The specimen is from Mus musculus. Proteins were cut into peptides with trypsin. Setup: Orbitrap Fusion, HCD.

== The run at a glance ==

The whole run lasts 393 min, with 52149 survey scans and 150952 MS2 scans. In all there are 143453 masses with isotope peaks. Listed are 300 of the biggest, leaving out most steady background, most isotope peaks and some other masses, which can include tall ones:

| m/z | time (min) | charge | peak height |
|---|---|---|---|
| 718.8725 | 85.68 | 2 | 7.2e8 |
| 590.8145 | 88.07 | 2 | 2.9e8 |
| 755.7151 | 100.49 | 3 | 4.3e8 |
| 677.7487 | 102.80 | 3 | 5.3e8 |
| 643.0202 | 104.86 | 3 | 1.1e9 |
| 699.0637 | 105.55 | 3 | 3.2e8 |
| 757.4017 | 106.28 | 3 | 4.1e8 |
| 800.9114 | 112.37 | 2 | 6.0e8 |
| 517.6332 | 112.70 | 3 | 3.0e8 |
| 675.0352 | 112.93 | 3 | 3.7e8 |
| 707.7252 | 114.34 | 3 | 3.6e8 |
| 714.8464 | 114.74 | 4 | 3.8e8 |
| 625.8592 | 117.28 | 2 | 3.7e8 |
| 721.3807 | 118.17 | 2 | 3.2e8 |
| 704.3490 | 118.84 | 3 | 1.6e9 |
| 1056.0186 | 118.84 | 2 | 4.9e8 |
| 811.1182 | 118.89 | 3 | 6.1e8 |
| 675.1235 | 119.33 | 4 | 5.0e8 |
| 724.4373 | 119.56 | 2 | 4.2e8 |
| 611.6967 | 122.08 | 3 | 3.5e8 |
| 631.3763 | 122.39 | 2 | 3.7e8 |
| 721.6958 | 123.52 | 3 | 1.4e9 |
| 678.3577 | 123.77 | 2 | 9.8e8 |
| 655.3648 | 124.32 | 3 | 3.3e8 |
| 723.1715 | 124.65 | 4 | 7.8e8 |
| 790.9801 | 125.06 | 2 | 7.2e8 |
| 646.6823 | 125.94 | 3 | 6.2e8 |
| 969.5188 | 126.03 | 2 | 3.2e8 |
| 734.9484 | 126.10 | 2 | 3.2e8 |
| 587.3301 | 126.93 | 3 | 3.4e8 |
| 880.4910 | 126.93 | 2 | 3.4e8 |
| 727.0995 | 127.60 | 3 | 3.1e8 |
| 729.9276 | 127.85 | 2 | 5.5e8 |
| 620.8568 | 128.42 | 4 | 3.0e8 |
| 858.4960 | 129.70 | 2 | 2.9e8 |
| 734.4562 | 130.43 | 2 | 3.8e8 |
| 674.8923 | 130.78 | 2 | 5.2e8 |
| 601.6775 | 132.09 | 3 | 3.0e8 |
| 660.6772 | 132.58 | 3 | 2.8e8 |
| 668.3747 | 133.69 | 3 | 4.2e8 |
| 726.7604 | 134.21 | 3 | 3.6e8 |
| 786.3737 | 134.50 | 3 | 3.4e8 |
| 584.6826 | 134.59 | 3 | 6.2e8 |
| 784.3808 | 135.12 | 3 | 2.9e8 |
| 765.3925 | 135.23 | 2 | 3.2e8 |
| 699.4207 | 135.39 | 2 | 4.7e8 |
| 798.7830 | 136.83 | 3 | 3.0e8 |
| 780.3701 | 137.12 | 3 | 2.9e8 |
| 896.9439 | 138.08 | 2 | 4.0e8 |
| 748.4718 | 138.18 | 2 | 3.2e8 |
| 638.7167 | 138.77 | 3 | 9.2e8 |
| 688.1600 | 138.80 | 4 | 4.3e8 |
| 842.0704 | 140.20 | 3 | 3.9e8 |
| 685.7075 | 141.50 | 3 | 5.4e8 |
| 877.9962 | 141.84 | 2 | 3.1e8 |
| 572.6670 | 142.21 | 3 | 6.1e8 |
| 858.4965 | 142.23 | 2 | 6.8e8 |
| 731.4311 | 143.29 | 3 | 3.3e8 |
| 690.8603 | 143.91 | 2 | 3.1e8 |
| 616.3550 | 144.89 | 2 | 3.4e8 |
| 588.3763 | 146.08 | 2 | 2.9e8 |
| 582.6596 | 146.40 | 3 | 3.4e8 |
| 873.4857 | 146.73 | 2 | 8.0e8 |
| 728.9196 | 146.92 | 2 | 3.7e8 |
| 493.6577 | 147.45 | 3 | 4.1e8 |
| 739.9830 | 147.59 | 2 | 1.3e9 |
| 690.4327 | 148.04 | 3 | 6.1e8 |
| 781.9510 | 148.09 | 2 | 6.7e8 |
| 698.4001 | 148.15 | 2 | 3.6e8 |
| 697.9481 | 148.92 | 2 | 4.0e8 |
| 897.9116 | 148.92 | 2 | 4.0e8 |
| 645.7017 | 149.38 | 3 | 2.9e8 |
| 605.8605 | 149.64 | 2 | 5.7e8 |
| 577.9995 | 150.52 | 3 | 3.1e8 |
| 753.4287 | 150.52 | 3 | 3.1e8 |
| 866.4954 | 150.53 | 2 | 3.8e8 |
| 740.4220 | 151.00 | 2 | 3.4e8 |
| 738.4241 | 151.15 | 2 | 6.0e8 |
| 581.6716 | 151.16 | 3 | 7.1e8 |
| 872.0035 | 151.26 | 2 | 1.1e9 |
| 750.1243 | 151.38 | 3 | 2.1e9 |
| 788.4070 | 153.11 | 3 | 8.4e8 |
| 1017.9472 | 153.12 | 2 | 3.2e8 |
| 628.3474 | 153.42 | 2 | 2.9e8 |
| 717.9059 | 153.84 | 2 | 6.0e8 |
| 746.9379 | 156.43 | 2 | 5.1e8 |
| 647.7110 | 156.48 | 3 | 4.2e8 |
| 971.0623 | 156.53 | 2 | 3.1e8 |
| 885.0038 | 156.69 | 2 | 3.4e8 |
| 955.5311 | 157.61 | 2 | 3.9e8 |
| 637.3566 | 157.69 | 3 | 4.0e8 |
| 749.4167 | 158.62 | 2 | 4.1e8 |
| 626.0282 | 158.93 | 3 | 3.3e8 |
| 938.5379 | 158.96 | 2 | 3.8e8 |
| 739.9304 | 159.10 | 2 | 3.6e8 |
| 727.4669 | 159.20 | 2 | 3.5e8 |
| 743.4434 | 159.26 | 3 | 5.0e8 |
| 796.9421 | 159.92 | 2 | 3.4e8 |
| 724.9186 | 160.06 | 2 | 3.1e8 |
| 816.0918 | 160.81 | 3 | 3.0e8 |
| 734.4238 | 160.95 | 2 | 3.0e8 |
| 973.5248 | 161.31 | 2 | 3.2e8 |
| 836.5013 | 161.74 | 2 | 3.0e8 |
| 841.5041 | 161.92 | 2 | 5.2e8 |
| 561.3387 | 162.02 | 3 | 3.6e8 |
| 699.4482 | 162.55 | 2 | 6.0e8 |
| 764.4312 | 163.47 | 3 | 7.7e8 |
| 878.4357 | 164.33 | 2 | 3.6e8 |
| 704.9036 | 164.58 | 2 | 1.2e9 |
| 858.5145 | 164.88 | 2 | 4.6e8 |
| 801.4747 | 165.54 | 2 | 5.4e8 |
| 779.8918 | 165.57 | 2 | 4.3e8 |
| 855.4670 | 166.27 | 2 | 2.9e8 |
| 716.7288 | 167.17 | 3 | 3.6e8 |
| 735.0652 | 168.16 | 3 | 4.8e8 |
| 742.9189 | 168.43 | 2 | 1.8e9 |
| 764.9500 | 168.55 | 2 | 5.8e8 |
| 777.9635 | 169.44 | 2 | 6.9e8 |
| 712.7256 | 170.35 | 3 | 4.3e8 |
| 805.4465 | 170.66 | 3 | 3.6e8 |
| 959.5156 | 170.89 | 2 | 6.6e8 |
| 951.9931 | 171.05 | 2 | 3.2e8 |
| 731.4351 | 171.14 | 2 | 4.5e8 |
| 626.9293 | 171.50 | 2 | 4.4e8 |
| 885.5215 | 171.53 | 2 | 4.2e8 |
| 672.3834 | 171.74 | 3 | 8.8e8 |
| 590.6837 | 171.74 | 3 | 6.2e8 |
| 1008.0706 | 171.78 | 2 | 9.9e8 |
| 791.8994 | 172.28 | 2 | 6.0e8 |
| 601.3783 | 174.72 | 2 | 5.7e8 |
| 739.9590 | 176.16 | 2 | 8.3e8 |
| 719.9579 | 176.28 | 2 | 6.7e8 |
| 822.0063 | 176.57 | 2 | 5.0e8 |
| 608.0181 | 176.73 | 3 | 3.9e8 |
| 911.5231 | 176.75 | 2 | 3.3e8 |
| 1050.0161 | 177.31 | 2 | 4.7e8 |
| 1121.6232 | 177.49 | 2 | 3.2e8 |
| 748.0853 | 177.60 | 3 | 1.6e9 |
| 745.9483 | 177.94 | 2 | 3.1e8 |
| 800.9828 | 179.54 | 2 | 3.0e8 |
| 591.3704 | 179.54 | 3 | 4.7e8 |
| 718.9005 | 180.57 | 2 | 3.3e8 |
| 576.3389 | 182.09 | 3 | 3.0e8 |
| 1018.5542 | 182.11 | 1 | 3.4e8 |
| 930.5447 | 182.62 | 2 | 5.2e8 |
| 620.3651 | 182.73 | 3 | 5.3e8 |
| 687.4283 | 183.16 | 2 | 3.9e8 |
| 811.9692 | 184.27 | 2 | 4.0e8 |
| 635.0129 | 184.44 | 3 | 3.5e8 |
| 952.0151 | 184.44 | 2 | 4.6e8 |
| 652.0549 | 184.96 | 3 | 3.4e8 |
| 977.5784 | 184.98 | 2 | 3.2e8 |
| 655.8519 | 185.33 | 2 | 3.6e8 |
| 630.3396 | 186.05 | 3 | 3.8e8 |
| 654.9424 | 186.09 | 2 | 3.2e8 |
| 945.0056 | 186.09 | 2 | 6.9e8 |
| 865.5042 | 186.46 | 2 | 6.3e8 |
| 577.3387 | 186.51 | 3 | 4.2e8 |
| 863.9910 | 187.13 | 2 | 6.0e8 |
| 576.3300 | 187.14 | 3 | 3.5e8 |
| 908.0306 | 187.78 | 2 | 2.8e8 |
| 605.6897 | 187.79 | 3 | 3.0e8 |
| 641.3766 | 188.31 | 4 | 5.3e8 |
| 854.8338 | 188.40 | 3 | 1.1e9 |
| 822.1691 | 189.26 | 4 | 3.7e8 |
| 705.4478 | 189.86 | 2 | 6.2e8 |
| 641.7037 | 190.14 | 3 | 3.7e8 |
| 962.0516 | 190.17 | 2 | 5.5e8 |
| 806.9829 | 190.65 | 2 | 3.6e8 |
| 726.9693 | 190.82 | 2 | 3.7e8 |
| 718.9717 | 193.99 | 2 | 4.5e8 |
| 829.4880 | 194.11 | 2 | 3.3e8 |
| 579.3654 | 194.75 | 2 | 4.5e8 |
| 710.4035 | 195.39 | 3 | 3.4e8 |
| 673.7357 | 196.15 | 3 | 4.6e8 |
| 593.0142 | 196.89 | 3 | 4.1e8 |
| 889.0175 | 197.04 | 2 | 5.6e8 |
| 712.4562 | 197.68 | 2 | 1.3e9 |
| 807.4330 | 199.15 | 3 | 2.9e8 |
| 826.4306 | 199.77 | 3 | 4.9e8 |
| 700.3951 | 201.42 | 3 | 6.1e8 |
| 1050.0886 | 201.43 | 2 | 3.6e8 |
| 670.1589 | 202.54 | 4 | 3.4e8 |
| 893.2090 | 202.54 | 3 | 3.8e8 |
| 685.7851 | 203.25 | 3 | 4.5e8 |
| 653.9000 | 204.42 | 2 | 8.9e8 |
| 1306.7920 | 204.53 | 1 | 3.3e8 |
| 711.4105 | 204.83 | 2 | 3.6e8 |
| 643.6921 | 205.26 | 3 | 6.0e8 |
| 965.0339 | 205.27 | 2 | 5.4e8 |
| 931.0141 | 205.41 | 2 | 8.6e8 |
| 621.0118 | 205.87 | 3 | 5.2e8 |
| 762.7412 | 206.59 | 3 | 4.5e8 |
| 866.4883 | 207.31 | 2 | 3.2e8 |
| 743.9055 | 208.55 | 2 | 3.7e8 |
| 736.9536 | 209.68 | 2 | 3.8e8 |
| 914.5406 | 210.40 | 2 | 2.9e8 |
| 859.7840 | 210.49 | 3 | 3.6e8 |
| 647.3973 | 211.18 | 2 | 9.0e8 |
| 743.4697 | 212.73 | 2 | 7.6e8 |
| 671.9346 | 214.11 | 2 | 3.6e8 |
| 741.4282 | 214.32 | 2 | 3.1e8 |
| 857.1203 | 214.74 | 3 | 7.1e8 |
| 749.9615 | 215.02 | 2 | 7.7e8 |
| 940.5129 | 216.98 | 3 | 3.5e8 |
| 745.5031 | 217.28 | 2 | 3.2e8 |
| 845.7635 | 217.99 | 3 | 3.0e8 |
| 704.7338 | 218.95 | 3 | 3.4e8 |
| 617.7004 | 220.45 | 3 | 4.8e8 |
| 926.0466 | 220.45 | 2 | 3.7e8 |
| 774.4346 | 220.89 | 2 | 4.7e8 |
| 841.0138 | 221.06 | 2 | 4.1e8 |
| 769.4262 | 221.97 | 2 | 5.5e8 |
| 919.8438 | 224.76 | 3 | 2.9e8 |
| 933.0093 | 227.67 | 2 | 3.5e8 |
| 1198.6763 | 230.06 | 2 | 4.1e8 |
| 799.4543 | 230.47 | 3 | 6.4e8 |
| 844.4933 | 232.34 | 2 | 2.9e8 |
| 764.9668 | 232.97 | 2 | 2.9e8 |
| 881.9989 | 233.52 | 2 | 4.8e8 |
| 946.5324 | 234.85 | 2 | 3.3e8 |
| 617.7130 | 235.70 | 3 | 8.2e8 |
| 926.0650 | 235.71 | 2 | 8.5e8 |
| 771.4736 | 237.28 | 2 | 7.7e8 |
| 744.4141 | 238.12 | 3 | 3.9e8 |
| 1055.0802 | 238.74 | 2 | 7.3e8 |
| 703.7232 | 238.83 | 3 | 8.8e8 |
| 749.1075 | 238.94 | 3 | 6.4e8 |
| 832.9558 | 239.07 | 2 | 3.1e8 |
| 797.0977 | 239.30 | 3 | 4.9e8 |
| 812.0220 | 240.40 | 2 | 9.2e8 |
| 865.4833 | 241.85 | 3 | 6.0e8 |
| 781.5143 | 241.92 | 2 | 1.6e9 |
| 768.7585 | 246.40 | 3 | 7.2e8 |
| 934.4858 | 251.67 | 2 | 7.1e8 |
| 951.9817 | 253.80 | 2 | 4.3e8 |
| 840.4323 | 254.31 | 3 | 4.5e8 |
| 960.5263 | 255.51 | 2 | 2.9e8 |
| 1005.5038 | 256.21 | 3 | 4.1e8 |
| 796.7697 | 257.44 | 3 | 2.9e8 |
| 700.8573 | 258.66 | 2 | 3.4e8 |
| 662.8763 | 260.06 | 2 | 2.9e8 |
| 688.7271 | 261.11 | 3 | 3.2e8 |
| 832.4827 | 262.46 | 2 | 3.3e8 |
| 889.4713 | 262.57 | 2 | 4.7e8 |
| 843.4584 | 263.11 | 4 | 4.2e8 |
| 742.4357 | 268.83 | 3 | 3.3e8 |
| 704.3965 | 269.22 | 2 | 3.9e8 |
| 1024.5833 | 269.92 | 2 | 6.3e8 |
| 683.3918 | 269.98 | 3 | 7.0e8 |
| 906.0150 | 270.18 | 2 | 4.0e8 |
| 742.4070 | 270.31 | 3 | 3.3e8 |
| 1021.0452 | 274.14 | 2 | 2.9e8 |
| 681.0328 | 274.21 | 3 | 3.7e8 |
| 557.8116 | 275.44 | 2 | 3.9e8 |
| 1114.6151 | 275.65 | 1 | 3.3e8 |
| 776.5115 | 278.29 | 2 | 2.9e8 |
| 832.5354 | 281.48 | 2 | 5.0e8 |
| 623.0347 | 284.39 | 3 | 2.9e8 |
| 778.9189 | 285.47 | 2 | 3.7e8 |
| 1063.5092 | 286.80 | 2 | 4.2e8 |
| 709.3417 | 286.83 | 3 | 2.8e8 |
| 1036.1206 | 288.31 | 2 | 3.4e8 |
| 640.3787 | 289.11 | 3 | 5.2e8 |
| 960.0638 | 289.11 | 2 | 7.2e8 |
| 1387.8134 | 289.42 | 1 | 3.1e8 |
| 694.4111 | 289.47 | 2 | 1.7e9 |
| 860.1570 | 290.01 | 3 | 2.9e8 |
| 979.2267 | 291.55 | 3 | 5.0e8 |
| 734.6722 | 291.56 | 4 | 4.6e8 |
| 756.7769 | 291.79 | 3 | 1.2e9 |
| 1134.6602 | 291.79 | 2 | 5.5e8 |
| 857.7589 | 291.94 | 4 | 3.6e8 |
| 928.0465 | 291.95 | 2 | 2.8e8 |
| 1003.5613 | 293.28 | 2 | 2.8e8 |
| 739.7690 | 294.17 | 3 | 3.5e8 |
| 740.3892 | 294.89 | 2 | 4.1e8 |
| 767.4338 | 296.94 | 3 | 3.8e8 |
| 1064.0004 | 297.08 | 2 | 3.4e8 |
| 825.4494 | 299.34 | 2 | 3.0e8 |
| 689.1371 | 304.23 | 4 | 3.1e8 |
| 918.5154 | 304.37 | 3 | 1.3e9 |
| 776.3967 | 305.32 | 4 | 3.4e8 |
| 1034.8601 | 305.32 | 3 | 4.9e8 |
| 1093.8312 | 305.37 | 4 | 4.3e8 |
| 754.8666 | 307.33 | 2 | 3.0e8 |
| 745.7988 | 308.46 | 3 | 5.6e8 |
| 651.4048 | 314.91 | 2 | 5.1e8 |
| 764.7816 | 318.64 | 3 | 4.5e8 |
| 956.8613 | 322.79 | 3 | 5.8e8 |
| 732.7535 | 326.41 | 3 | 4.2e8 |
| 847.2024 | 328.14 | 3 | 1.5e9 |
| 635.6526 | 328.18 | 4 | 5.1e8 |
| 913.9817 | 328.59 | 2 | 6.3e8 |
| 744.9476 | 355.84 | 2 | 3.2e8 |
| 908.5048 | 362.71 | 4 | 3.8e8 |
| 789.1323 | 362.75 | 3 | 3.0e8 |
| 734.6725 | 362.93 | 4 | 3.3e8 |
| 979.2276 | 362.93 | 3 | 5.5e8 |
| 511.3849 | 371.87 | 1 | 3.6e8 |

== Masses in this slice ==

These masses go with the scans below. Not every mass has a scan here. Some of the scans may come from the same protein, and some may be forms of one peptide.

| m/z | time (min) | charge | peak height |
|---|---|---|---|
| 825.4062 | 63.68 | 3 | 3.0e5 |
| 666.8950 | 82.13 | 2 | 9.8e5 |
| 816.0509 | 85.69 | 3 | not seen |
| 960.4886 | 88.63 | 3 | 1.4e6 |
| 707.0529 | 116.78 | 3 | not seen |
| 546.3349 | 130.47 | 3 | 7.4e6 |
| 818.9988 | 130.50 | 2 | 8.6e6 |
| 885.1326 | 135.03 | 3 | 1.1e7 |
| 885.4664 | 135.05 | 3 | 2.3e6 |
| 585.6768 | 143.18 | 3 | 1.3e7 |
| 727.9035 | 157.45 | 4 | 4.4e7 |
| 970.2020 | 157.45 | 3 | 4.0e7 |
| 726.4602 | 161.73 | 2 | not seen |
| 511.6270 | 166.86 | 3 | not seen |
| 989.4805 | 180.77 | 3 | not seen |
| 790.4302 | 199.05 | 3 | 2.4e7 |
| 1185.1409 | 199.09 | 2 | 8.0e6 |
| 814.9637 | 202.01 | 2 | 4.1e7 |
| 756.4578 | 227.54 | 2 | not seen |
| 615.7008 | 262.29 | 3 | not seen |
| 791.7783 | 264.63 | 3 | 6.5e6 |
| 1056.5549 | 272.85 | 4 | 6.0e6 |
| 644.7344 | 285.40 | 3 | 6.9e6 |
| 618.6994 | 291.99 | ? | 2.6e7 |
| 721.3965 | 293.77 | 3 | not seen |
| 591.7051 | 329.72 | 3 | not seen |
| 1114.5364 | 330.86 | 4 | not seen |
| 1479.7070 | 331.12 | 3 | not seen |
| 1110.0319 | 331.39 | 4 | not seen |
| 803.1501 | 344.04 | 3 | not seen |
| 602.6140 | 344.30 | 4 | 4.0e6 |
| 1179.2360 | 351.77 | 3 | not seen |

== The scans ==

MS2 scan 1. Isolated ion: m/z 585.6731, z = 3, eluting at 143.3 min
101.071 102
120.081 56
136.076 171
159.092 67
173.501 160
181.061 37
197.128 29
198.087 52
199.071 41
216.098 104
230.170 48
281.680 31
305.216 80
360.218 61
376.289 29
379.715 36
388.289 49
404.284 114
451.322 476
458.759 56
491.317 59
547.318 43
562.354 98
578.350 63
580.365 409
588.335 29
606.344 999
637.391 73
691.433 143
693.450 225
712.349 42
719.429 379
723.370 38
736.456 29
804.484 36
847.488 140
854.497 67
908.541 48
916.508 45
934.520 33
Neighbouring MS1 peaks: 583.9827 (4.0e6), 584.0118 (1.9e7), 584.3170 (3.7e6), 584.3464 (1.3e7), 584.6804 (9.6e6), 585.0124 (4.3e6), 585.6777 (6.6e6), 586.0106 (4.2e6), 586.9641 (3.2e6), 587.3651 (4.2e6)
Assignments:
101.071,imm Q
198.087,int. QS-H2O
216.098,int. QS
281.680,y2-H2O++
305.216,tag ion
376.289,a1
404.284,b1
451.322,y1
491.317,b2
562.354,y2-H2O
578.350,a3
580.365,y2
588.335,b3-H2O
606.344,b3
691.433,a4
693.450,y3
719.429,b4
804.484,y4-NH3
847.488,b5
908.541,y5
916.508,b6-H2O
934.520,b6
Peptide: (+304.21)-VSDIQSQLEK(+304.21)
Est. probability: 90%
Protein: ATP-dependent RNA helicase DDX18 (Ddx18, Q8K363)

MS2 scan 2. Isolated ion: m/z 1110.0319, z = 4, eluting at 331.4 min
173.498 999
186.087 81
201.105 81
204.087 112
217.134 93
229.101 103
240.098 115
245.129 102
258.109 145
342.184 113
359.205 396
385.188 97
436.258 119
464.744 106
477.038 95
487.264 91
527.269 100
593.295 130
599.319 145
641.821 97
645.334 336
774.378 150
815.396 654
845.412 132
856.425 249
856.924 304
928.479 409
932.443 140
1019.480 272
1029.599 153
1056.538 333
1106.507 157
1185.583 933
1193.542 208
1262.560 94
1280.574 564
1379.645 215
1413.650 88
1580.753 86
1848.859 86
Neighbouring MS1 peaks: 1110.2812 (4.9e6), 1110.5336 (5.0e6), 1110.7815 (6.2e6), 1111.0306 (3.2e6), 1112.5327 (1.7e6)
Assignments:
186.087,int. NA
201.105,int. PM-CO
217.134,int. PF-CO
229.101,int. PM
240.098,int. QE-H2O
245.129,int. PF
258.109,int. QE
342.184,int. PML
359.205,y3
436.258,b1
487.264,y4
527.269,int. PMLNA
599.319,b2
645.334,y6
774.378,y7
815.396,b4
845.412,y8
928.479,b5
932.443,y9
1019.480,y10
1056.538,b6
1106.507,y11
1185.583,b7
1193.542,y12
1262.560,y13-H2O
1280.574,y13
1379.645,y14
Peptide: (+304.21)-MYTDIQEPMLNAAQEQFGGNPFASLVSSSSSAEGTQPSR
Est. probability: 90%
Protein: Ubiquilin-1 (Ubqln1, Q8R317)

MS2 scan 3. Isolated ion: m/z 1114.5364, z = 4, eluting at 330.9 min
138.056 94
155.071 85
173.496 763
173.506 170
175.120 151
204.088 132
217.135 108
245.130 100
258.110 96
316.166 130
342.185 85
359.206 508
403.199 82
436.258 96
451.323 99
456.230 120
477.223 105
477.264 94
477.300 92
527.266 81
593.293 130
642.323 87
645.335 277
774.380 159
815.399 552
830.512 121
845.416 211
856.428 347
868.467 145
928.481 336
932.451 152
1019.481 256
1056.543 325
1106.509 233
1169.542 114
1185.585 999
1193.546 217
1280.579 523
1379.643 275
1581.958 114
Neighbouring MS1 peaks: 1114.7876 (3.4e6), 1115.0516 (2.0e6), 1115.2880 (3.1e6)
Assignments:
175.120,y1
217.135,int. PF-CO
245.130,int. PF
258.110,int. QE
316.166,int. PFA
359.206,y3
403.199,int. PFAS
436.258,b1
645.335,y6
774.380,y7
815.399,b4
845.416,y8
928.481,b5
932.451,y9
1019.481,y10
1056.543,b6
1106.509,y11
1185.585,b7
1193.546,y12
1280.579,y13
1379.643,y14
Peptide: (+304.21)-MYTDIQEPM(+15.99)LNAAQEQFGGNPFASLVSSSSSAEGTQPSR isolated at M+2
Est. probability: 50%
Lower-ranked matches: (+304.21)-MYTDIQEPMLNAAQEQFGGNP(+15.99)FASLVSSSSSAEGTQPSR isolated at M+2 (30%)
Same sequence; the site is what is uncertain.
Protein: Ubiquilin-1 (Ubqln1, Q8R317), if the peptide is right

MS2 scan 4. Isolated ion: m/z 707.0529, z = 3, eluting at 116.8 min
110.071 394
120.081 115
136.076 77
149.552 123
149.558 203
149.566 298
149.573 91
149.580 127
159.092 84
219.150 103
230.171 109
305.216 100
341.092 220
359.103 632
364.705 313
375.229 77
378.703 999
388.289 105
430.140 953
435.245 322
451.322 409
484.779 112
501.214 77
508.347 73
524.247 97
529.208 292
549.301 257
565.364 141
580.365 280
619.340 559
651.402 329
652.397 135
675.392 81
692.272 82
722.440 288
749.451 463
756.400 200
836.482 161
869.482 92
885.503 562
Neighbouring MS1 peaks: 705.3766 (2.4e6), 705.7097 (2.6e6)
Assignments:
110.071,imm H
159.092,imm W
305.216,tag ion
375.229,y5++
378.703,b4++
435.245,b5++
451.322,y1
484.779,b6++
508.347,y2
549.301,b7++
565.364,y3
619.340,b3
652.397,y4
749.451,y5
756.400,b4
836.482,y6
869.482,b5
Peptide: (+304.21)-ENAHIVEWSPSGGK(+304.21)
Est. probability: 99%
Protein: p21-activated protein kinase-interacting protein 1 (Pak1ip1, Q9DCE5)

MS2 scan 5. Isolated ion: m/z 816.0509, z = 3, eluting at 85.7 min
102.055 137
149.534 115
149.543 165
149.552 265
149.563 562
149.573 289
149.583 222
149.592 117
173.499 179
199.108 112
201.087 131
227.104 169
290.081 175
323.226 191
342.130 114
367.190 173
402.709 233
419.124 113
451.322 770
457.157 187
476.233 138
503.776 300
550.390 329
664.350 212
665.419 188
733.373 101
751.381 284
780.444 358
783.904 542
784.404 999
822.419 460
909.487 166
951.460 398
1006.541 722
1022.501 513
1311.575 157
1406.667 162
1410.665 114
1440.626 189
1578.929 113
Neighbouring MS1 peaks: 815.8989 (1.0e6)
Assignments:
102.055,imm E
199.108,int. EP-CO
201.087,int. AE
227.104,int. EP
290.081,int. C(+57.02)E
342.130,int. PED
419.124,int. C(+57.02)EE
451.322,y1
457.157,int. PEDD
503.776,y6++
550.390,y2
664.350,b3
665.419,y3
733.373,b4-H2O
751.381,b4
780.444,y4
822.419,b5
909.487,y5
951.460,b6
1006.541,y6
1022.501,b7
1311.575,b9
1440.626,b10
Peptide: (+304.21)-TEESAEAC(+57.02)EEPEDDVK(+304.21)
Est. probability: 99%
Protein: ATP-dependent RNA helicase DDX18 (Ddx18, Q8K363)

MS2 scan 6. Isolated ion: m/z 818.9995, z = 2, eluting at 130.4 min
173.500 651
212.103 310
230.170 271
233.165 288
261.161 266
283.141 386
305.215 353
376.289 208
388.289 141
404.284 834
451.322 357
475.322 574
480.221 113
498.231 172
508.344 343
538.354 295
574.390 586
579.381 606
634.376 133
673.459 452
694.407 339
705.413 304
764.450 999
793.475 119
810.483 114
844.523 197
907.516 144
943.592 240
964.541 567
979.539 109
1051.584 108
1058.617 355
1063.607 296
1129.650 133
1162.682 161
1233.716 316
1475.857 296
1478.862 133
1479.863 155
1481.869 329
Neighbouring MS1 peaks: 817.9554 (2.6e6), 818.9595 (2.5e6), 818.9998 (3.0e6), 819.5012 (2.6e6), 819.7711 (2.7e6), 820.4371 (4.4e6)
Assignments:
305.215,tag ion
376.289,a1
404.284,b1
451.322,y1
475.322,b2
508.344,y2
574.390,b3
579.381,y3
673.459,b4
694.407,y4
793.475,y5
810.483,parent-NH3++
844.523,b6
907.516,y6
943.592,b7
964.541,y7
1058.617,b8
1063.607,y8
1129.650,b9
1162.682,y9
1233.716,y10
Peptide: (+304.21)-VAVVGNVDAGK(+304.21)
Est. probability: 99%
Protein: GTP-binding protein 1 (Gtpbp1, O08582)

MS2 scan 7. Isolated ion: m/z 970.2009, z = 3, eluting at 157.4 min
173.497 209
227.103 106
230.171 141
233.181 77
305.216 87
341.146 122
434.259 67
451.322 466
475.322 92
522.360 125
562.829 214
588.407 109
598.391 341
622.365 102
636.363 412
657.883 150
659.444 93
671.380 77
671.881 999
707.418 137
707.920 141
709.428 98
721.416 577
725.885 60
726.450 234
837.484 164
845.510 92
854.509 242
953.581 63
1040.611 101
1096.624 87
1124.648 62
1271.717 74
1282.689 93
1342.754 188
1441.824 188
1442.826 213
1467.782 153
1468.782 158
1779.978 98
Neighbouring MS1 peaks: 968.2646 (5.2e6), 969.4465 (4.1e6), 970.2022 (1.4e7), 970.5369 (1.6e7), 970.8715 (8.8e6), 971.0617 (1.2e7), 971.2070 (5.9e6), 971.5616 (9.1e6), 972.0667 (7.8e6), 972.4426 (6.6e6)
Assignments:
227.103,int. PE
305.216,tag ion
341.146,int. PEN
434.259,b1
451.322,y1
562.829,b4++
598.391,y2
636.363,b5++
671.881,b6++
709.428,y3-NH3
721.416,b7++
725.885,y10-NH3++
726.450,y3
837.484,y4-NH3
854.509,y4
953.581,y5
1040.611,y6
1124.648,b4
1271.717,b5
1342.754,b6
1441.824,b7
1442.826,b7 M+1
1467.782,y10
1468.782,y10 M+1
Peptide: (+304.21)-EK(+304.21)EEFAVPENSSVQQFK(+304.21)
Est. probability: 99%
Protein: Ubiquilin-1 (Ubqln1, Q8R317)
Another precursor seems to contribute: (+304.21)-GILAADESTGSIAK(+304.21), 2+, precursor 971.06. Ions: b2 475.322, y2 522.360, b3 588.407, b4 659.444, b6 845.510, y8 1096.624, y10 1282.689

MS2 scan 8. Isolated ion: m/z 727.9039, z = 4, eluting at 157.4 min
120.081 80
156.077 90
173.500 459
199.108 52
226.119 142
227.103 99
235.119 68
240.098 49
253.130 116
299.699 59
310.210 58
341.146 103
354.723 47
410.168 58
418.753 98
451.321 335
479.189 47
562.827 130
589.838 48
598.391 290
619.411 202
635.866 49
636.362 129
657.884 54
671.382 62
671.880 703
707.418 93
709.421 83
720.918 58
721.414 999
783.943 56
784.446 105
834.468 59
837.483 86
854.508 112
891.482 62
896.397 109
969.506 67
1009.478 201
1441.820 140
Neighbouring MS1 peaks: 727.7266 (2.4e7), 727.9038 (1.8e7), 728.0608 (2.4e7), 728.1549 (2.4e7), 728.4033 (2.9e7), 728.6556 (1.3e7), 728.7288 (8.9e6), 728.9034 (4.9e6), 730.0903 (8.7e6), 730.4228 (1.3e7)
Same neutral mass as scan 7, at another charge and at about the same time. The peaks in common include scan 7's b4++, b5++, b6++, b7, b7++, y1, y2 and y4.
Assignments:
120.081,imm F
199.108,int. PE-CO
227.103,int. PE
299.699,y2++
341.146,int. PEN
451.321,y1
562.827,b4++
598.391,y2
636.362,b5++
671.880,b6++
709.421,y3-NH3
721.414,b7++
834.468,b9++
837.483,y4-NH3
854.508,y4
891.482,b10++
969.506,b12-H2O++
1441.820,b7
Peptide: (+304.21)-EK(+304.21)EEFAVPENSSVQQFK(+304.21)
Est. probability: 99%
Protein: Ubiquilin-1 (Ubqln1, Q8R317)

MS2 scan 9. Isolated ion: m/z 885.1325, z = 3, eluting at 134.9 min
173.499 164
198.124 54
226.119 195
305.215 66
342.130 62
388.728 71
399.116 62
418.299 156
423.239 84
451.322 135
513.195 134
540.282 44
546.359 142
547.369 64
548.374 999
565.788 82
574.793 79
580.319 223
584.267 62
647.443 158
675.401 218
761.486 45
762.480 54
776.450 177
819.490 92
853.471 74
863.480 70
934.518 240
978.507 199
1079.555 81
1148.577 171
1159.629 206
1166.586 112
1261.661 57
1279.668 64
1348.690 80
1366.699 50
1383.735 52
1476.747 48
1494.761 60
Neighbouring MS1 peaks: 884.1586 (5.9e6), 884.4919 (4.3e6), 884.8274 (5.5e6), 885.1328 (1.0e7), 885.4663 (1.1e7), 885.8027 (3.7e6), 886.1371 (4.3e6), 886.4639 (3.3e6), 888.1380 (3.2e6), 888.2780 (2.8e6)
Assignments:
198.124,int. QP-CO
226.119,int. QP
305.215,tag ion
418.299,b1
451.322,y1
513.195,int. PQN(+0.98)GD
546.359,b2
548.374,y2
580.319,y8++
647.443,y3
675.401,b3
776.450,b4
819.490,y5
863.480,b5
934.518,y6
978.507,b6
1079.555,b7
1148.577,b8-H2O
1159.629,y8
1166.586,b8
1261.661,b9-H2O
1279.668,b9
1348.690,b10-H2O
1366.699,b10
1476.747,b11-H2O
1494.761,b11
Peptide: (+304.21)-LQETSDTSLSQPQN(+0.98)GDVPK(+304.21)
Est. probability: 98%
Protein: ATP-dependent RNA helicase DDX18 (Ddx18, Q8K363)

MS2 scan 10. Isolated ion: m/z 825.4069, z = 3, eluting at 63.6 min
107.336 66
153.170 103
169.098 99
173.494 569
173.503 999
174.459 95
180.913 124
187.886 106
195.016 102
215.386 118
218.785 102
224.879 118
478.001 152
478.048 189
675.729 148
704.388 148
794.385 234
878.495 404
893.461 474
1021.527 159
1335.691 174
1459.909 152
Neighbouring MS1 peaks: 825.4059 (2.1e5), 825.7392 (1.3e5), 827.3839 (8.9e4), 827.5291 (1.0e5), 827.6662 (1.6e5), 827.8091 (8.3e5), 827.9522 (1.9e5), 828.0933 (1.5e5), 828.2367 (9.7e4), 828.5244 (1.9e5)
Assignments:
794.385,b5
878.495,y5
893.461,b6
1021.527,b7
Peptide: (+304.21)-ESGDTVQEETSEPNSEK(+304.21)
Est. probability: 90%
Protein: p21-activated protein kinase-interacting protein 1 (Pak1ip1, Q9DCE5)

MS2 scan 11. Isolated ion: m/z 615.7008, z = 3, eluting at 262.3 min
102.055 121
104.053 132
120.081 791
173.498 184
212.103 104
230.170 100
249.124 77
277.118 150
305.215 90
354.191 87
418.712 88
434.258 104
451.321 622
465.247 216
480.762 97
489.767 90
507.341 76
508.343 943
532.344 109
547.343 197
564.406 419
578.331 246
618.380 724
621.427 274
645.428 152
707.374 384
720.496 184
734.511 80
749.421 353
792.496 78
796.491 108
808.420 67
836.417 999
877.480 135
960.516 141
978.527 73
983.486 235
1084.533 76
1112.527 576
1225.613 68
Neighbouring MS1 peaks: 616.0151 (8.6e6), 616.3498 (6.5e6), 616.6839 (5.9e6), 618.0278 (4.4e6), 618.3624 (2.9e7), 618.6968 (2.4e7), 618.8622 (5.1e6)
Assignments:
102.055,imm E
104.053,imm M
120.081,imm F
305.215,tag ion
434.258,b1
451.321,y1
547.343,b2
564.406,y2
618.380,b3
720.496,y4
749.421,b4
877.480,b5
960.516,b6-H2O
978.527,b6
Peptide: (+304.21)-ELAMQTFGVLK(+304.21)
Est. probability: 99%
Protein: ATP-dependent RNA helicase DDX18 (Ddx18, Q8K363)
Another precursor seems to contribute: (+304.21)-C(+57.02)LEEFELLGK(+304.21), 3+, precursor 616.02. Ions: y2 508.343, b2 578.331, y3 621.427, b3 707.374, y4 734.511, b4 836.417, b5 983.486, b6 1112.527, b7 1225.613

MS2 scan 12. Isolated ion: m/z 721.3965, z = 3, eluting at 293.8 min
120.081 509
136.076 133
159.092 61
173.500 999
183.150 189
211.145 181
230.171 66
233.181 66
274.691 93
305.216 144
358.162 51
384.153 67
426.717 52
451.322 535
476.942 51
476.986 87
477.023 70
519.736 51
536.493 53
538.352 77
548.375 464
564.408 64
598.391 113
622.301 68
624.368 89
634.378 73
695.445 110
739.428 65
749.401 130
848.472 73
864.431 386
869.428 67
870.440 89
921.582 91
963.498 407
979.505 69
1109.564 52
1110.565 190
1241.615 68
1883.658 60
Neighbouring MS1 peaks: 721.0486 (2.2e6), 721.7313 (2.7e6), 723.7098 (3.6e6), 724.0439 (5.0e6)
Assignments:
120.081,imm F
136.076,imm Y
183.150,int. PL-CO
211.145,int. PL
274.691,y2++
305.216,tag ion
451.322,y1
548.375,y2
634.378,b3
749.401,b4
864.431,b5
870.440,y12-NH3++
921.582,y5
963.498,b6
1110.565,b7
1241.615,b8
Peptide: (+304.21)-TLDDDVFMPLYPK(+304.21)
Est. probability: 99%
Protein: PAX3- and PAX7-binding protein 1 (Paxbp1, P58501)

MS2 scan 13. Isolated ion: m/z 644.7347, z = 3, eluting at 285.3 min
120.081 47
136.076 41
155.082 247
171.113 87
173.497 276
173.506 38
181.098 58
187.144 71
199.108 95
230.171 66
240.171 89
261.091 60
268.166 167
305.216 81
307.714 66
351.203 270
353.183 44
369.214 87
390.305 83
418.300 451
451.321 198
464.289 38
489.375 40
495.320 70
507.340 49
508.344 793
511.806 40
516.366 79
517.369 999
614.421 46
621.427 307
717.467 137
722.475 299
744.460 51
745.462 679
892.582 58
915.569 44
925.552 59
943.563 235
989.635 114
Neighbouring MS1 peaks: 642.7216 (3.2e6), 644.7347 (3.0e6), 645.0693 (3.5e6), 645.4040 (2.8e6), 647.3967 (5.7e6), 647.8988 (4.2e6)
Assignments:
155.082,int. PG
171.113,int. GL
181.098,int. PT-H2O
199.108,int. PT
268.166,int. PGL
305.216,tag ion
353.183,int. PTPG
369.214,int. TPGL
390.305,a1
418.300,b1
451.321,y1
489.375,a2
495.320,y7++
508.344,y2
517.369,b2
614.421,b3
621.427,y3
717.467,a4
722.475,y4
745.462,b4
892.582,y6
915.569,a6
925.552,b6-H2O
943.563,b6
989.635,y7
Peptide: (+304.21)-LVPMPTPGLTLGK(+304.21)
Est. probability: 99%
Protein: Short-chain specific acyl-CoA dehydrogenase, mitochondrial (Acads, Q07417)

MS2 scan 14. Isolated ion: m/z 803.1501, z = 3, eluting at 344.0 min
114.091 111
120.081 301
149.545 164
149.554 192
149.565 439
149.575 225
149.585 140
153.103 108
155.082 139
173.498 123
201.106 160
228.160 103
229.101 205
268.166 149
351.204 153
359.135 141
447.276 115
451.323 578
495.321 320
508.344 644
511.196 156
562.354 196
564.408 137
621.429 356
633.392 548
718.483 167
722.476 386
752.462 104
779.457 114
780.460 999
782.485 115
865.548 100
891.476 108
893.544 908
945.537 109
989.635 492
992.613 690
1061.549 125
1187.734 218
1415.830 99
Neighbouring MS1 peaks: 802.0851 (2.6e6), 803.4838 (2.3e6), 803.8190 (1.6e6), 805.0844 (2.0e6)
Compared with scan 13, the neutral mass is about 475.25 Da heavier. The peaks in common include that scan's y1, y2, y3, y4, y7 and y7++. Shifted by that mass: scan 13's b1 to 893.544 (b6 here), b2 to 992.613 (b7 here).
Assignments:
120.081,imm F
155.082,int. PG
201.106,int. PM-CO
229.101,int. PM
268.166,int. PGL
451.323,y1
495.321,y7++
508.344,y2
562.354,b3
621.429,y3
633.392,b4
722.476,y4
752.462,a5
780.460,b5
865.548,a6
893.544,b6
989.635,y7
992.613,b7
1187.734,y9
1415.830,y11
Peptide: (+304.21)-GISAFLVPMPTPGLTLGK(+304.21)
Est. probability: 99%
Protein: Short-chain specific acyl-CoA dehydrogenase, mitochondrial (Acads, Q07417)

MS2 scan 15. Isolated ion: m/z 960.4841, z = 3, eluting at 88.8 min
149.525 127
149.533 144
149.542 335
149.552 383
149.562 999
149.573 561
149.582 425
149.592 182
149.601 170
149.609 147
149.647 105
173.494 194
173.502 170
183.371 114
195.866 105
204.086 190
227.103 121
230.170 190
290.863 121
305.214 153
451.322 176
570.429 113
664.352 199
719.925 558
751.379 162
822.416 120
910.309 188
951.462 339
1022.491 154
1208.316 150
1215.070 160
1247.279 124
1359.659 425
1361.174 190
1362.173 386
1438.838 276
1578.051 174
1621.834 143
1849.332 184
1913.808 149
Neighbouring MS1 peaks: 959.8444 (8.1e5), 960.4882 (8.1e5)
Assignments:
305.214,tag ion
451.322,y1
664.352,b3
719.925,y7++
751.379,b4
822.416,b5
951.462,b6
1022.491,b7
1438.838,y7
Peptide: (+304.21)-TEESAEAC(+57.02)EEPEDDVK(+304.21)K(+304.21) isolated at M+1
Est. probability: 90%
Protein: ATP-dependent RNA helicase DDX18 (Ddx18, Q8K363)

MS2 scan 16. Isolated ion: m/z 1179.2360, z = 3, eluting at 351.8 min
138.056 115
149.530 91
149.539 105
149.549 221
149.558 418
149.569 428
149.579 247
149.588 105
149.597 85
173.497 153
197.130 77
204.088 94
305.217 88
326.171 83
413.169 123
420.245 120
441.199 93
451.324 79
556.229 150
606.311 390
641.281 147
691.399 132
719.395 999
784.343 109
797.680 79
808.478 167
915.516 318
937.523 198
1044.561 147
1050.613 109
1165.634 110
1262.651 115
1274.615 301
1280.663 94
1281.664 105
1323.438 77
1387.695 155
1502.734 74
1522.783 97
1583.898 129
Assignments: none made
Peptide: unassigned

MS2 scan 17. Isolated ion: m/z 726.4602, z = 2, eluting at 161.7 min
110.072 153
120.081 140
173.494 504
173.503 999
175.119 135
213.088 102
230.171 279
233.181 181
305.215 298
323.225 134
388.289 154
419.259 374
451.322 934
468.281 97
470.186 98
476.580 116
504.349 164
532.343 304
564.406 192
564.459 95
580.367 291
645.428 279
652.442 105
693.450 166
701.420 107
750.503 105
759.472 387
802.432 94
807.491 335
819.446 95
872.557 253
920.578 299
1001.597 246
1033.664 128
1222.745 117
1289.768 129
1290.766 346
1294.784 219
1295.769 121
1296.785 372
Assignments:
305.215,tag ion
419.259,b1
451.322,y1
504.349,a2
532.343,b2
580.367,y2
645.428,b3
693.450,y3
759.472,b4
807.491,y4
872.557,b5
920.578,y5
1001.597,b6
1033.664,y6
Peptide: (+304.21)-NILNIEK(+304.21)
Est. probability: 99%
Protein: Translation machinery-associated protein 16 (Tma16, Q9CR02)

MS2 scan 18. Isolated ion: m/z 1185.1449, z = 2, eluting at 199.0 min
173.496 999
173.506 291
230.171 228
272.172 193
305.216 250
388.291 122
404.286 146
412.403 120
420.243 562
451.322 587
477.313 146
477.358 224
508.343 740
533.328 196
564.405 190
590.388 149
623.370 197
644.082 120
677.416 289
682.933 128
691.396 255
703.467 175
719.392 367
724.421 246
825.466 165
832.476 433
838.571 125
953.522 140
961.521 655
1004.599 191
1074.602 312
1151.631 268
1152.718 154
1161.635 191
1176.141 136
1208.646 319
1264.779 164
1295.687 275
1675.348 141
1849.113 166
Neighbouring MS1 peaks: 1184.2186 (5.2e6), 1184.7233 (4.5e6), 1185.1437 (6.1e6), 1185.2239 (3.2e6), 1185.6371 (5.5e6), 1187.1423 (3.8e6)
Assignments:
305.216,tag ion
420.243,b1
451.322,y1
508.343,y2
533.328,b2
623.370,y3
691.396,a4
719.392,b4
724.421,y4
825.466,y5
832.476,b5
953.522,y7
961.521,b6
1074.602,b7
1151.631,y9
1161.635,b8
1176.141,parent-H2O++
1208.646,y10
1295.687,y11
Peptide: (+304.21)-DLGELELSGPTGATTDGK(+304.21)
Est. probability: 99%
Protein: Translation machinery-associated protein 16 (Tma16, Q9CR02)

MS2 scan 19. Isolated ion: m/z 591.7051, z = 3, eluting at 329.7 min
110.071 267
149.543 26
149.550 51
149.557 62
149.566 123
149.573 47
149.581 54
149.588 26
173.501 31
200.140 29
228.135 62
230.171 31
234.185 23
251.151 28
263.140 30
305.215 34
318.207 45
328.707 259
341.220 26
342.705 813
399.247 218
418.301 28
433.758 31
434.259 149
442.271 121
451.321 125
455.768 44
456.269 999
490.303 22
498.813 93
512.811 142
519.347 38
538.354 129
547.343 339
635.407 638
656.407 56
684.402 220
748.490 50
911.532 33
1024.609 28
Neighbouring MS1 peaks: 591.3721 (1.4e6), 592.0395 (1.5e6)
Assignments:
110.071,imm H
200.140,int. IN-CO
228.135,int. IN
251.151,int. LH
305.215,tag ion
318.207,y3++
341.220,int. INL
342.705,b3++
399.247,b4++
434.259,b1
451.321,y1
456.269,b5++
512.811,b6++
519.347,a2
538.354,y2
547.343,b2
635.407,y3
656.407,a3
684.402,b3
748.490,y4
911.532,b5
1024.609,b6
Peptide: (+304.21)-ELHINLIPSK(+304.21) isolated at M+1
Est. probability: 90%
Lower-ranked matches: (+304.21)-HLLENLNALK(+304.21) (5%)
More than one peptide fits the precursor and some of the fragments.
Protein: Heat shock protein HSP 90-alpha (Hsp90aa1, P07901)

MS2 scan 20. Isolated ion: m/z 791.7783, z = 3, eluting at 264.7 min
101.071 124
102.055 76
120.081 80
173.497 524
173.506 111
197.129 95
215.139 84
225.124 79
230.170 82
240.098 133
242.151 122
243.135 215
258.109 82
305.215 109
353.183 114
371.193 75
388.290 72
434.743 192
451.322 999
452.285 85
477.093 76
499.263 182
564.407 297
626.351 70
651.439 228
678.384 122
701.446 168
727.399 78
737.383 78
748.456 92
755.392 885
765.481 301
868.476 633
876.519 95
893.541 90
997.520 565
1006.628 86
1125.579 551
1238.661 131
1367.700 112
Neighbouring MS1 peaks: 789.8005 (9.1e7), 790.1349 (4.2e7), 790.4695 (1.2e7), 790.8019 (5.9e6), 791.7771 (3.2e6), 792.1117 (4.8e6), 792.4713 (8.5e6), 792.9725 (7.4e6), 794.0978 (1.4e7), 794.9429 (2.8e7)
Assignments:
101.071,imm Q
102.055,imm E
120.081,imm F
215.139,int. EL-CO
225.124,int. EL-H2O
240.098,int. EQ-H2O
242.151,int. QI
243.135,int. EL
258.109,int. EQ
305.215,tag ion
353.183,int. LEQ-H2O
371.193,int. LEQ
451.322,y1
452.285,b1
564.407,y2
626.351,b3
651.439,y3
727.399,a4
737.383,b4-H2O
748.456,y4-NH3
755.392,b4
765.481,y4
868.476,b5
876.519,y5-NH3
893.541,y5
997.520,b6
1006.628,y6
1125.579,b7
1238.661,b8
1367.700,b9
Peptide: (+304.21)-FSSELEQIELQNSIK(+304.21)
Est. probability: 99%
Protein: Translation machinery-associated protein 16 (Tma16, Q9CR02)

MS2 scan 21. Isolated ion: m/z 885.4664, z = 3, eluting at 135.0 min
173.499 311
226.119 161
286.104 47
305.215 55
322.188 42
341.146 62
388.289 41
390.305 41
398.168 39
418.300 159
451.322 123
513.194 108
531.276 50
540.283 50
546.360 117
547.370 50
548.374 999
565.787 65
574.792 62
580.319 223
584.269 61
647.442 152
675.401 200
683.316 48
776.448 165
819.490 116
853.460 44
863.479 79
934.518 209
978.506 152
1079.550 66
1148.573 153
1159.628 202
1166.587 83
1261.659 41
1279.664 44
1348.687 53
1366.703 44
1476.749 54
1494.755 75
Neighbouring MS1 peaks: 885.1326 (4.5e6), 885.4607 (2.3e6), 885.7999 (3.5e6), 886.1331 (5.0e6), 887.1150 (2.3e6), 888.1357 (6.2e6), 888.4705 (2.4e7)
Assignments:
226.119,int. QP
305.215,tag ion
341.146,int. PQN(+0.98)
390.305,a1
398.168,int. PQN(+0.98)G
418.300,b1
451.322,y1
513.194,int. PQN(+0.98)GD
546.360,b2
548.374,y2
580.319,y8++
647.442,y3
675.401,b3
776.448,b4
819.490,y5
863.479,b5
934.518,y6
978.506,b6
1079.550,b7
1148.573,b8-H2O
1159.628,y8
1166.587,b8
1261.659,b9-H2O
1279.664,b9
1348.687,b10-H2O
1366.703,b10
1476.749,b11-H2O
1494.755,b11
Peptide: (+304.21)-LQETSDTSLSQPQN(+0.98)GDVPK(+304.21) isolated at M+1
Est. probability: 90%
Protein: ATP-dependent RNA helicase DDX18 (Ddx18, Q8K363)

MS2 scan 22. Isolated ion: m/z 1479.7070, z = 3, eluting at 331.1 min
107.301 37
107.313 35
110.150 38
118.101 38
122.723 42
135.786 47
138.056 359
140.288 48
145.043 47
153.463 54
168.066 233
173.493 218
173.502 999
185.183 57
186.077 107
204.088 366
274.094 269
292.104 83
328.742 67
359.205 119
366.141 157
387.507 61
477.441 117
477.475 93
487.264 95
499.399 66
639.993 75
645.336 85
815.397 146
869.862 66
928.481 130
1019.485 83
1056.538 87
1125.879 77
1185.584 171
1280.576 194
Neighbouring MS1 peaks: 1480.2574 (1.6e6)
The same neutral mass as scan 2, at another charge and at about the same time. The peaks in common include that scan's b5, b6, b7, y3, y4, y6, y10 and y13.
Assignments:
359.205,y3
487.264,y4
645.336,y6
815.397,b4
928.481,b5
1019.485,y10
1056.538,b6
1185.584,b7
1280.576,y13
Peptide: (+304.21)-MYTDIQEPMLNAAQEQFGGNPFASLVSSSSSAEGTQPSR
Est. probability: 60%
Protein: Ubiquilin-1 (Ubqln1, Q8R317), if the peptide is right

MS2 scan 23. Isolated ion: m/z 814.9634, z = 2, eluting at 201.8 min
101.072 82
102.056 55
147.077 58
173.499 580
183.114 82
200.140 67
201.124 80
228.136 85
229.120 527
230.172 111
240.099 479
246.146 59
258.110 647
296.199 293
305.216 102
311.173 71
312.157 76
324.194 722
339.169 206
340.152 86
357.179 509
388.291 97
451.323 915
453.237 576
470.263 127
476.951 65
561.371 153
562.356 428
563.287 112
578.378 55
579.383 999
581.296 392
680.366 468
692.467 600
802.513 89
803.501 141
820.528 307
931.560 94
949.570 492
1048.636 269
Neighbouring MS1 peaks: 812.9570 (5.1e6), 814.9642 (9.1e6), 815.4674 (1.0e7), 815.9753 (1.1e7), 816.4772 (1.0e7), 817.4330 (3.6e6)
Assignments:
101.072,imm Q
102.056,imm E
305.216,tag ion
339.169,int. ENI-H2O
357.179,int. ENI
451.323,y1
470.263,int. ENII
561.371,y2-H2O
562.356,y2-NH3
563.287,b2-H2O
579.383,y2
581.296,b2
692.467,y3
1048.636,y6
Peptide: (+304.21)-M(+15.99)EENIIQK(+304.21)
Est. probability: 98%
Protein: Kelch domain-containing protein 7A (Klhdc7a, A2APT9)

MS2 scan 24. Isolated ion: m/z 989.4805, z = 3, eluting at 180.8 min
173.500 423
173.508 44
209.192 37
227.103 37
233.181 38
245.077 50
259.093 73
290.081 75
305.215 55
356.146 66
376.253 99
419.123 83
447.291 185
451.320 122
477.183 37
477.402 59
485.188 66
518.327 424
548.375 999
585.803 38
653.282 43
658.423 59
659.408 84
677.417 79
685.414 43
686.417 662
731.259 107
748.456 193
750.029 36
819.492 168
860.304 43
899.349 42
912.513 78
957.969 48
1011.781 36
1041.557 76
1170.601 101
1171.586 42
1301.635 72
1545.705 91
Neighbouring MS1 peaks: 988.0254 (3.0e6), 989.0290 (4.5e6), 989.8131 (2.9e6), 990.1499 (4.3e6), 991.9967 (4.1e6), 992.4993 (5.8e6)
Assignments: none made
Peptide: no reliable match

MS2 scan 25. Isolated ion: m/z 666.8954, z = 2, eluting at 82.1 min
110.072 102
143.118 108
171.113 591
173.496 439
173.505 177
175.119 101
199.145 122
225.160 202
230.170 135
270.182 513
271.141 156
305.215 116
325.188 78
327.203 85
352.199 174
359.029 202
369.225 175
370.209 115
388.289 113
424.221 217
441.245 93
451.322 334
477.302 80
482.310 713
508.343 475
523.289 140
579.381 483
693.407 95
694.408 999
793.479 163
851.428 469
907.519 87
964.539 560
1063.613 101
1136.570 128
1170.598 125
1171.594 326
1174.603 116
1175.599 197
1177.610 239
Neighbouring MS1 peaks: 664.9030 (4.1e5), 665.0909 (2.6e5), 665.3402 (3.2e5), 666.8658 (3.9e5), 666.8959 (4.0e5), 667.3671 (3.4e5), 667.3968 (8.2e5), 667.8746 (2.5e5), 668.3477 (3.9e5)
Compared with scan 6, this peptide measures about 304.21 Da lighter. Recurring here: that scan's y1, y2, y3, y4, y5, y6, y7 and y8. Moved by the same mass: that scan's b2 to 171.113, b3 to 270.182.
Assignments:
143.118,a2
171.113,b2
199.145,int. VV
270.182,b3
271.141,int. VGN
305.215,tag ion
327.203,int. AVVG
370.209,int. VVGN
451.322,y1
508.343,y2
523.289,b6-NH3
579.381,y3
694.408,y4
793.479,y5
907.519,y6
964.539,y7
1063.613,y8
Peptide: VAVVGNVDAGK(+304.21)
Est. probability: 99%
Protein: GTP-binding protein 1 (Gtpbp1, O08582)

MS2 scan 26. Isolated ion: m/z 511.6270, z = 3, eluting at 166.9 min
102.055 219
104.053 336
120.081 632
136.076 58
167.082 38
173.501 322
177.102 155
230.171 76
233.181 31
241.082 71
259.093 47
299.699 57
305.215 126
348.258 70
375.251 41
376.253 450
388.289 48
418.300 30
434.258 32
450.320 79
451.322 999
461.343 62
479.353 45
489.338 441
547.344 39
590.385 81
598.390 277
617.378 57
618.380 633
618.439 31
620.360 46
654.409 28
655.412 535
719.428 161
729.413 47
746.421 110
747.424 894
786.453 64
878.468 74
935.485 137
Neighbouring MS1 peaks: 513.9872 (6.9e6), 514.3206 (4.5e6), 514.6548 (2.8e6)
Assignments:
102.055,imm E
104.053,imm M
120.081,imm F
241.082,int. EE-H2O
259.093,int. EE
299.699,y2++
305.215,tag ion
348.258,a1
376.253,b1
451.322,y1
461.343,a2
489.338,b2
590.385,a3
598.390,y2
618.380,b3
655.412,y3
719.428,a4
729.413,b4-H2O
747.424,b4
786.453,y4
878.468,b5
935.485,b6
Peptide: (+304.21)-AIEEMGFK(+304.21)
Est. probability: 99%
Protein: ATP-dependent RNA helicase DDX18 (Ddx18, Q8K363)

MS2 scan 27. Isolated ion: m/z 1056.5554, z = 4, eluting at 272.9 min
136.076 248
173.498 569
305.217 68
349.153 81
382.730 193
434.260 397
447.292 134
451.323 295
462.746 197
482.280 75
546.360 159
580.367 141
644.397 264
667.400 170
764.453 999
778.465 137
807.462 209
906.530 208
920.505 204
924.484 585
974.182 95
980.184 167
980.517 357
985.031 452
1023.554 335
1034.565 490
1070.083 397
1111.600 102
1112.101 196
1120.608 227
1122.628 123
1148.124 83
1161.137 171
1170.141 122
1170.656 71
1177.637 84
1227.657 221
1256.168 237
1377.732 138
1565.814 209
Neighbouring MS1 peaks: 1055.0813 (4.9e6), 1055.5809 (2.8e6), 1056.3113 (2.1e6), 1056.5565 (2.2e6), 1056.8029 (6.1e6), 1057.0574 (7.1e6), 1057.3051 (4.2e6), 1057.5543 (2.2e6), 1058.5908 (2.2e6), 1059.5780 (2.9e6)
Assignments:
136.076,imm Y
305.217,tag ion
349.153,int. QGY
382.730,y4++
434.260,b1
451.323,y1
462.746,y5++
580.367,y2
644.397,b3
667.400,y3
764.453,y4
807.462,b4
906.530,b5
920.505,b11++
924.484,y5
985.031,b12++
1023.554,y6
1034.565,b13++
1070.083,b14++
1111.600,b15-H2O++
1112.101,b15-NH3++
1120.608,b15++
1122.628,y7
1161.137,b16-H2O++
1170.141,b16++
1227.657,b17++
1256.168,b18++
Peptide: (+304.21)-EPLYVGVDDDK(+304.21)EVATVDGLEQGYVVC(+57.02)PSEK(+304.21)
Est. probability: 99%
Protein: ATP-dependent RNA helicase DDX18 (Ddx18, Q8K363)

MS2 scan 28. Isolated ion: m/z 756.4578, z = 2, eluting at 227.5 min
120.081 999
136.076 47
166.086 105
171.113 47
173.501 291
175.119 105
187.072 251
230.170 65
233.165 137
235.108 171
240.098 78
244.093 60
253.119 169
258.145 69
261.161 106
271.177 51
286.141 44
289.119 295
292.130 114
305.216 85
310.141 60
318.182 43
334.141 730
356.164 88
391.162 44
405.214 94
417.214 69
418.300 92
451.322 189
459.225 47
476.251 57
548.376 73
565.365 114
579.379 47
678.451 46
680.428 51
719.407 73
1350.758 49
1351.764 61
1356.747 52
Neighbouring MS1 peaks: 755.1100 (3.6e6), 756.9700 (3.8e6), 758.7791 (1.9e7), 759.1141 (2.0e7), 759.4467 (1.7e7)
Assignments:
305.216,tag ion
418.300,b1
451.322,y1
579.379,y3
680.428,y4
719.407,b3
Peptide: (+304.21)-LWDLTAGK(+304.21)
Est. probability: 90%
Protein: Katanin p80 WD40 repeat-containing subunit B1 (Katnb1, Q8BG40)

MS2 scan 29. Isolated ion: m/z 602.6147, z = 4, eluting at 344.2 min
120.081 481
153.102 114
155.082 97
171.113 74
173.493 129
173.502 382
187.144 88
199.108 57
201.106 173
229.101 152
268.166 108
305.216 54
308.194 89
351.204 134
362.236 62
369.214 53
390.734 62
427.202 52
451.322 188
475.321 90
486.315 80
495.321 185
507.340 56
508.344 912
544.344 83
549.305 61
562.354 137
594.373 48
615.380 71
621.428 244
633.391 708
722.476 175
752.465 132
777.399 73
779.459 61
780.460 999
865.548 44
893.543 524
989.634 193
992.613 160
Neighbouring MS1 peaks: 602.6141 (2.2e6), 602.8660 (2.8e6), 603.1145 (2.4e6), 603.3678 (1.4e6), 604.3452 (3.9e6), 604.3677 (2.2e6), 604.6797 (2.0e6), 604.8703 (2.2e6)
The same neutral mass as scan 14, in a different charge state and at about the same time. The peaks in common include scan 14's b6, b7, y1, y2, y3, y4, y7 and y7++.
Assignments:
120.081,imm F
155.082,int. PG
171.113,int. GL
199.108,int. PT
201.106,int. PM-CO
229.101,int. PM
268.166,int. PGL
305.216,tag ion
362.236,b1
369.214,int. TPGL
427.202,int. PMPT
451.322,y1
475.321,b2
486.315,y7-H2O++
495.321,y7++
508.344,y2
544.344,b3-H2O
562.354,b3
594.373,y9++
615.380,b4-H2O
621.428,y3
633.391,b4
722.476,y4
752.465,a5
780.460,b5
865.548,a6
893.543,b6
989.634,y7
992.613,b7
Peptide: (+304.21)-GISAFLVPMPTPGLTLGK(+304.21)
Est. probability: 99%
Protein: Short-chain specific acyl-CoA dehydrogenase, mitochondrial (Acads, Q07417)

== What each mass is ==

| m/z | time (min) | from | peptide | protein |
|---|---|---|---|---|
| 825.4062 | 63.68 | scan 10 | (+304.21)-ESGDTVQEETSEPNSEK(+304.21) | Pak1ip1 |
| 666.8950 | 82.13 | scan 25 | VAVVGNVDAGK(+304.21) | Gtpbp1 |
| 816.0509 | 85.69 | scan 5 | (+304.21)-TEESAEAC(+57.02)EEPEDDVK(+304.21) | Ddx18 |
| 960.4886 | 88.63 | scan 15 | (+304.21)-TEESAEAC(+57.02)EEPEDDVK(+304.21)K(+304.21) isolated at M+1 | Ddx18 |
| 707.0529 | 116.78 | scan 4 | (+304.21)-ENAHIVEWSPSGGK(+304.21) | Pak1ip1 |
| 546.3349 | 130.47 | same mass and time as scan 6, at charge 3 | (+304.21)-VAVVGNVDAGK(+304.21) | Gtpbp1 |
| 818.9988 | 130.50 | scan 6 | (+304.21)-VAVVGNVDAGK(+304.21) | Gtpbp1 |
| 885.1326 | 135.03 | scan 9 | (+304.21)-LQETSDTSLSQPQN(+0.98)GDVPK(+304.21) | Ddx18 |
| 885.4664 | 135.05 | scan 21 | (+304.21)-LQETSDTSLSQPQN(+0.98)GDVPK(+304.21) isolated at M+1 | Ddx18 |
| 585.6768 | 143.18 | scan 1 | (+304.21)-VSDIQSQLEK(+304.21) | Ddx18 |
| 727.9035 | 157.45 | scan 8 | (+304.21)-EK(+304.21)EEFAVPENSSVQQFK(+304.21) | Ubqln1 |
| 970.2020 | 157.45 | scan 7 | (+304.21)-EK(+304.21)EEFAVPENSSVQQFK(+304.21) | Ubqln1 |
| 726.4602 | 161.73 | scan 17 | (+304.21)-NILNIEK(+304.21) | Tma16 |
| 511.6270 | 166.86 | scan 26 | (+304.21)-AIEEMGFK(+304.21) | Ddx18 |
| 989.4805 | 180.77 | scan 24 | not assigned | - |
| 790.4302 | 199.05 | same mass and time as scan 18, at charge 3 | (+304.21)-DLGELELSGPTGATTDGK(+304.21) | Tma16 |
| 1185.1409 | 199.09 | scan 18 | (+304.21)-DLGELELSGPTGATTDGK(+304.21) | Tma16 |
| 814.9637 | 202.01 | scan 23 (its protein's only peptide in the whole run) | (+304.21)-M(+15.99)EENIIQK(+304.21) | Klhdc7a (rests on one peptide) |
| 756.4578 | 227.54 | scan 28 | (+304.21)-LWDLTAGK(+304.21) | Katnb1 |
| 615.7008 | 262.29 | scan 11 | (+304.21)-ELAMQTFGVLK(+304.21) | Ddx18 |
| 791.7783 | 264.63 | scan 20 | (+304.21)-FSSELEQIELQNSIK(+304.21) | Tma16 |
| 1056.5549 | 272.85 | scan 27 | (+304.21)-EPLYVGVDDDK(+304.21)EVATVDGLEQGYVVC(+57.02)PSEK(+304.21) | Ddx18 |
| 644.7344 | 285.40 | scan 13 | (+304.21)-LVPMPTPGLTLGK(+304.21) | Acads |
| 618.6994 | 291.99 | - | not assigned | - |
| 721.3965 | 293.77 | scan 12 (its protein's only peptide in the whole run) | (+304.21)-TLDDDVFMPLYPK(+304.21) | Paxbp1 (rests on one peptide) |
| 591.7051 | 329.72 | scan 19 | (+304.21)-ELHINLIPSK(+304.21) isolated at M+1 | Hsp90aa1 |
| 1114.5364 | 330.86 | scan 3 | (+304.21)-MYTDIQEPM(+15.99)LNAAQEQFGGNPFASLVSSSSSAEGTQPSR isolated at M+2 (only a guess) | Ubqln1, if the peptide is right |
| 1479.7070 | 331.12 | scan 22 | (+304.21)-MYTDIQEPMLNAAQEQFGGNPFASLVSSSSSAEGTQPSR (uncertain) | Ubqln1, if the peptide is right |
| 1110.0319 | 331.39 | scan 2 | (+304.21)-MYTDIQEPMLNAAQEQFGGNPFASLVSSSSSAEGTQPSR | Ubqln1 |
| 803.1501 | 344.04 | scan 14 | (+304.21)-GISAFLVPMPTPGLTLGK(+304.21) | Acads |
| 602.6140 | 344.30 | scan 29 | (+304.21)-GISAFLVPMPTPGLTLGK(+304.21) | Acads |
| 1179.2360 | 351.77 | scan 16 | not assigned | - |

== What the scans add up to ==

- Scans 1, 5, 9, 11, 15, 21, 26 and 27: 7 peptides of ATP-dependent RNA helicase DDX18 (Ddx18, Q8K363). These scans cover residues 27-45, 131-147, 183-190, 252-262, 372-401 and 548-557 of its 660 residues.
- Scans 2, 7 and 8: 2 peptides of Ubiquilin-1 (Ubqln1, Q8R317). These scans cover residues 37-53 and 266-304 of its 582 residues. Scans 3 and 22 may belong here too.
- Scans 4 and 10: 2 peptides of p21-activated protein kinase-interacting protein 1 (Pak1ip1, Q9DCE5). These scans cover residues 165-178 and 330-346 of its 382 residues.
- Scans 13, 14 and 29: 2 peptides of Short-chain specific acyl-CoA dehydrogenase, mitochondrial (Acads, Q07417). These scans cover residues 209-226 of its 412 residues.
- Scans 17, 18 and 20: 3 peptides of Translation machinery-associated protein 16 (Tma16, Q9CR02). These scans cover residues 85-99 and 175-199 of its 221 residues.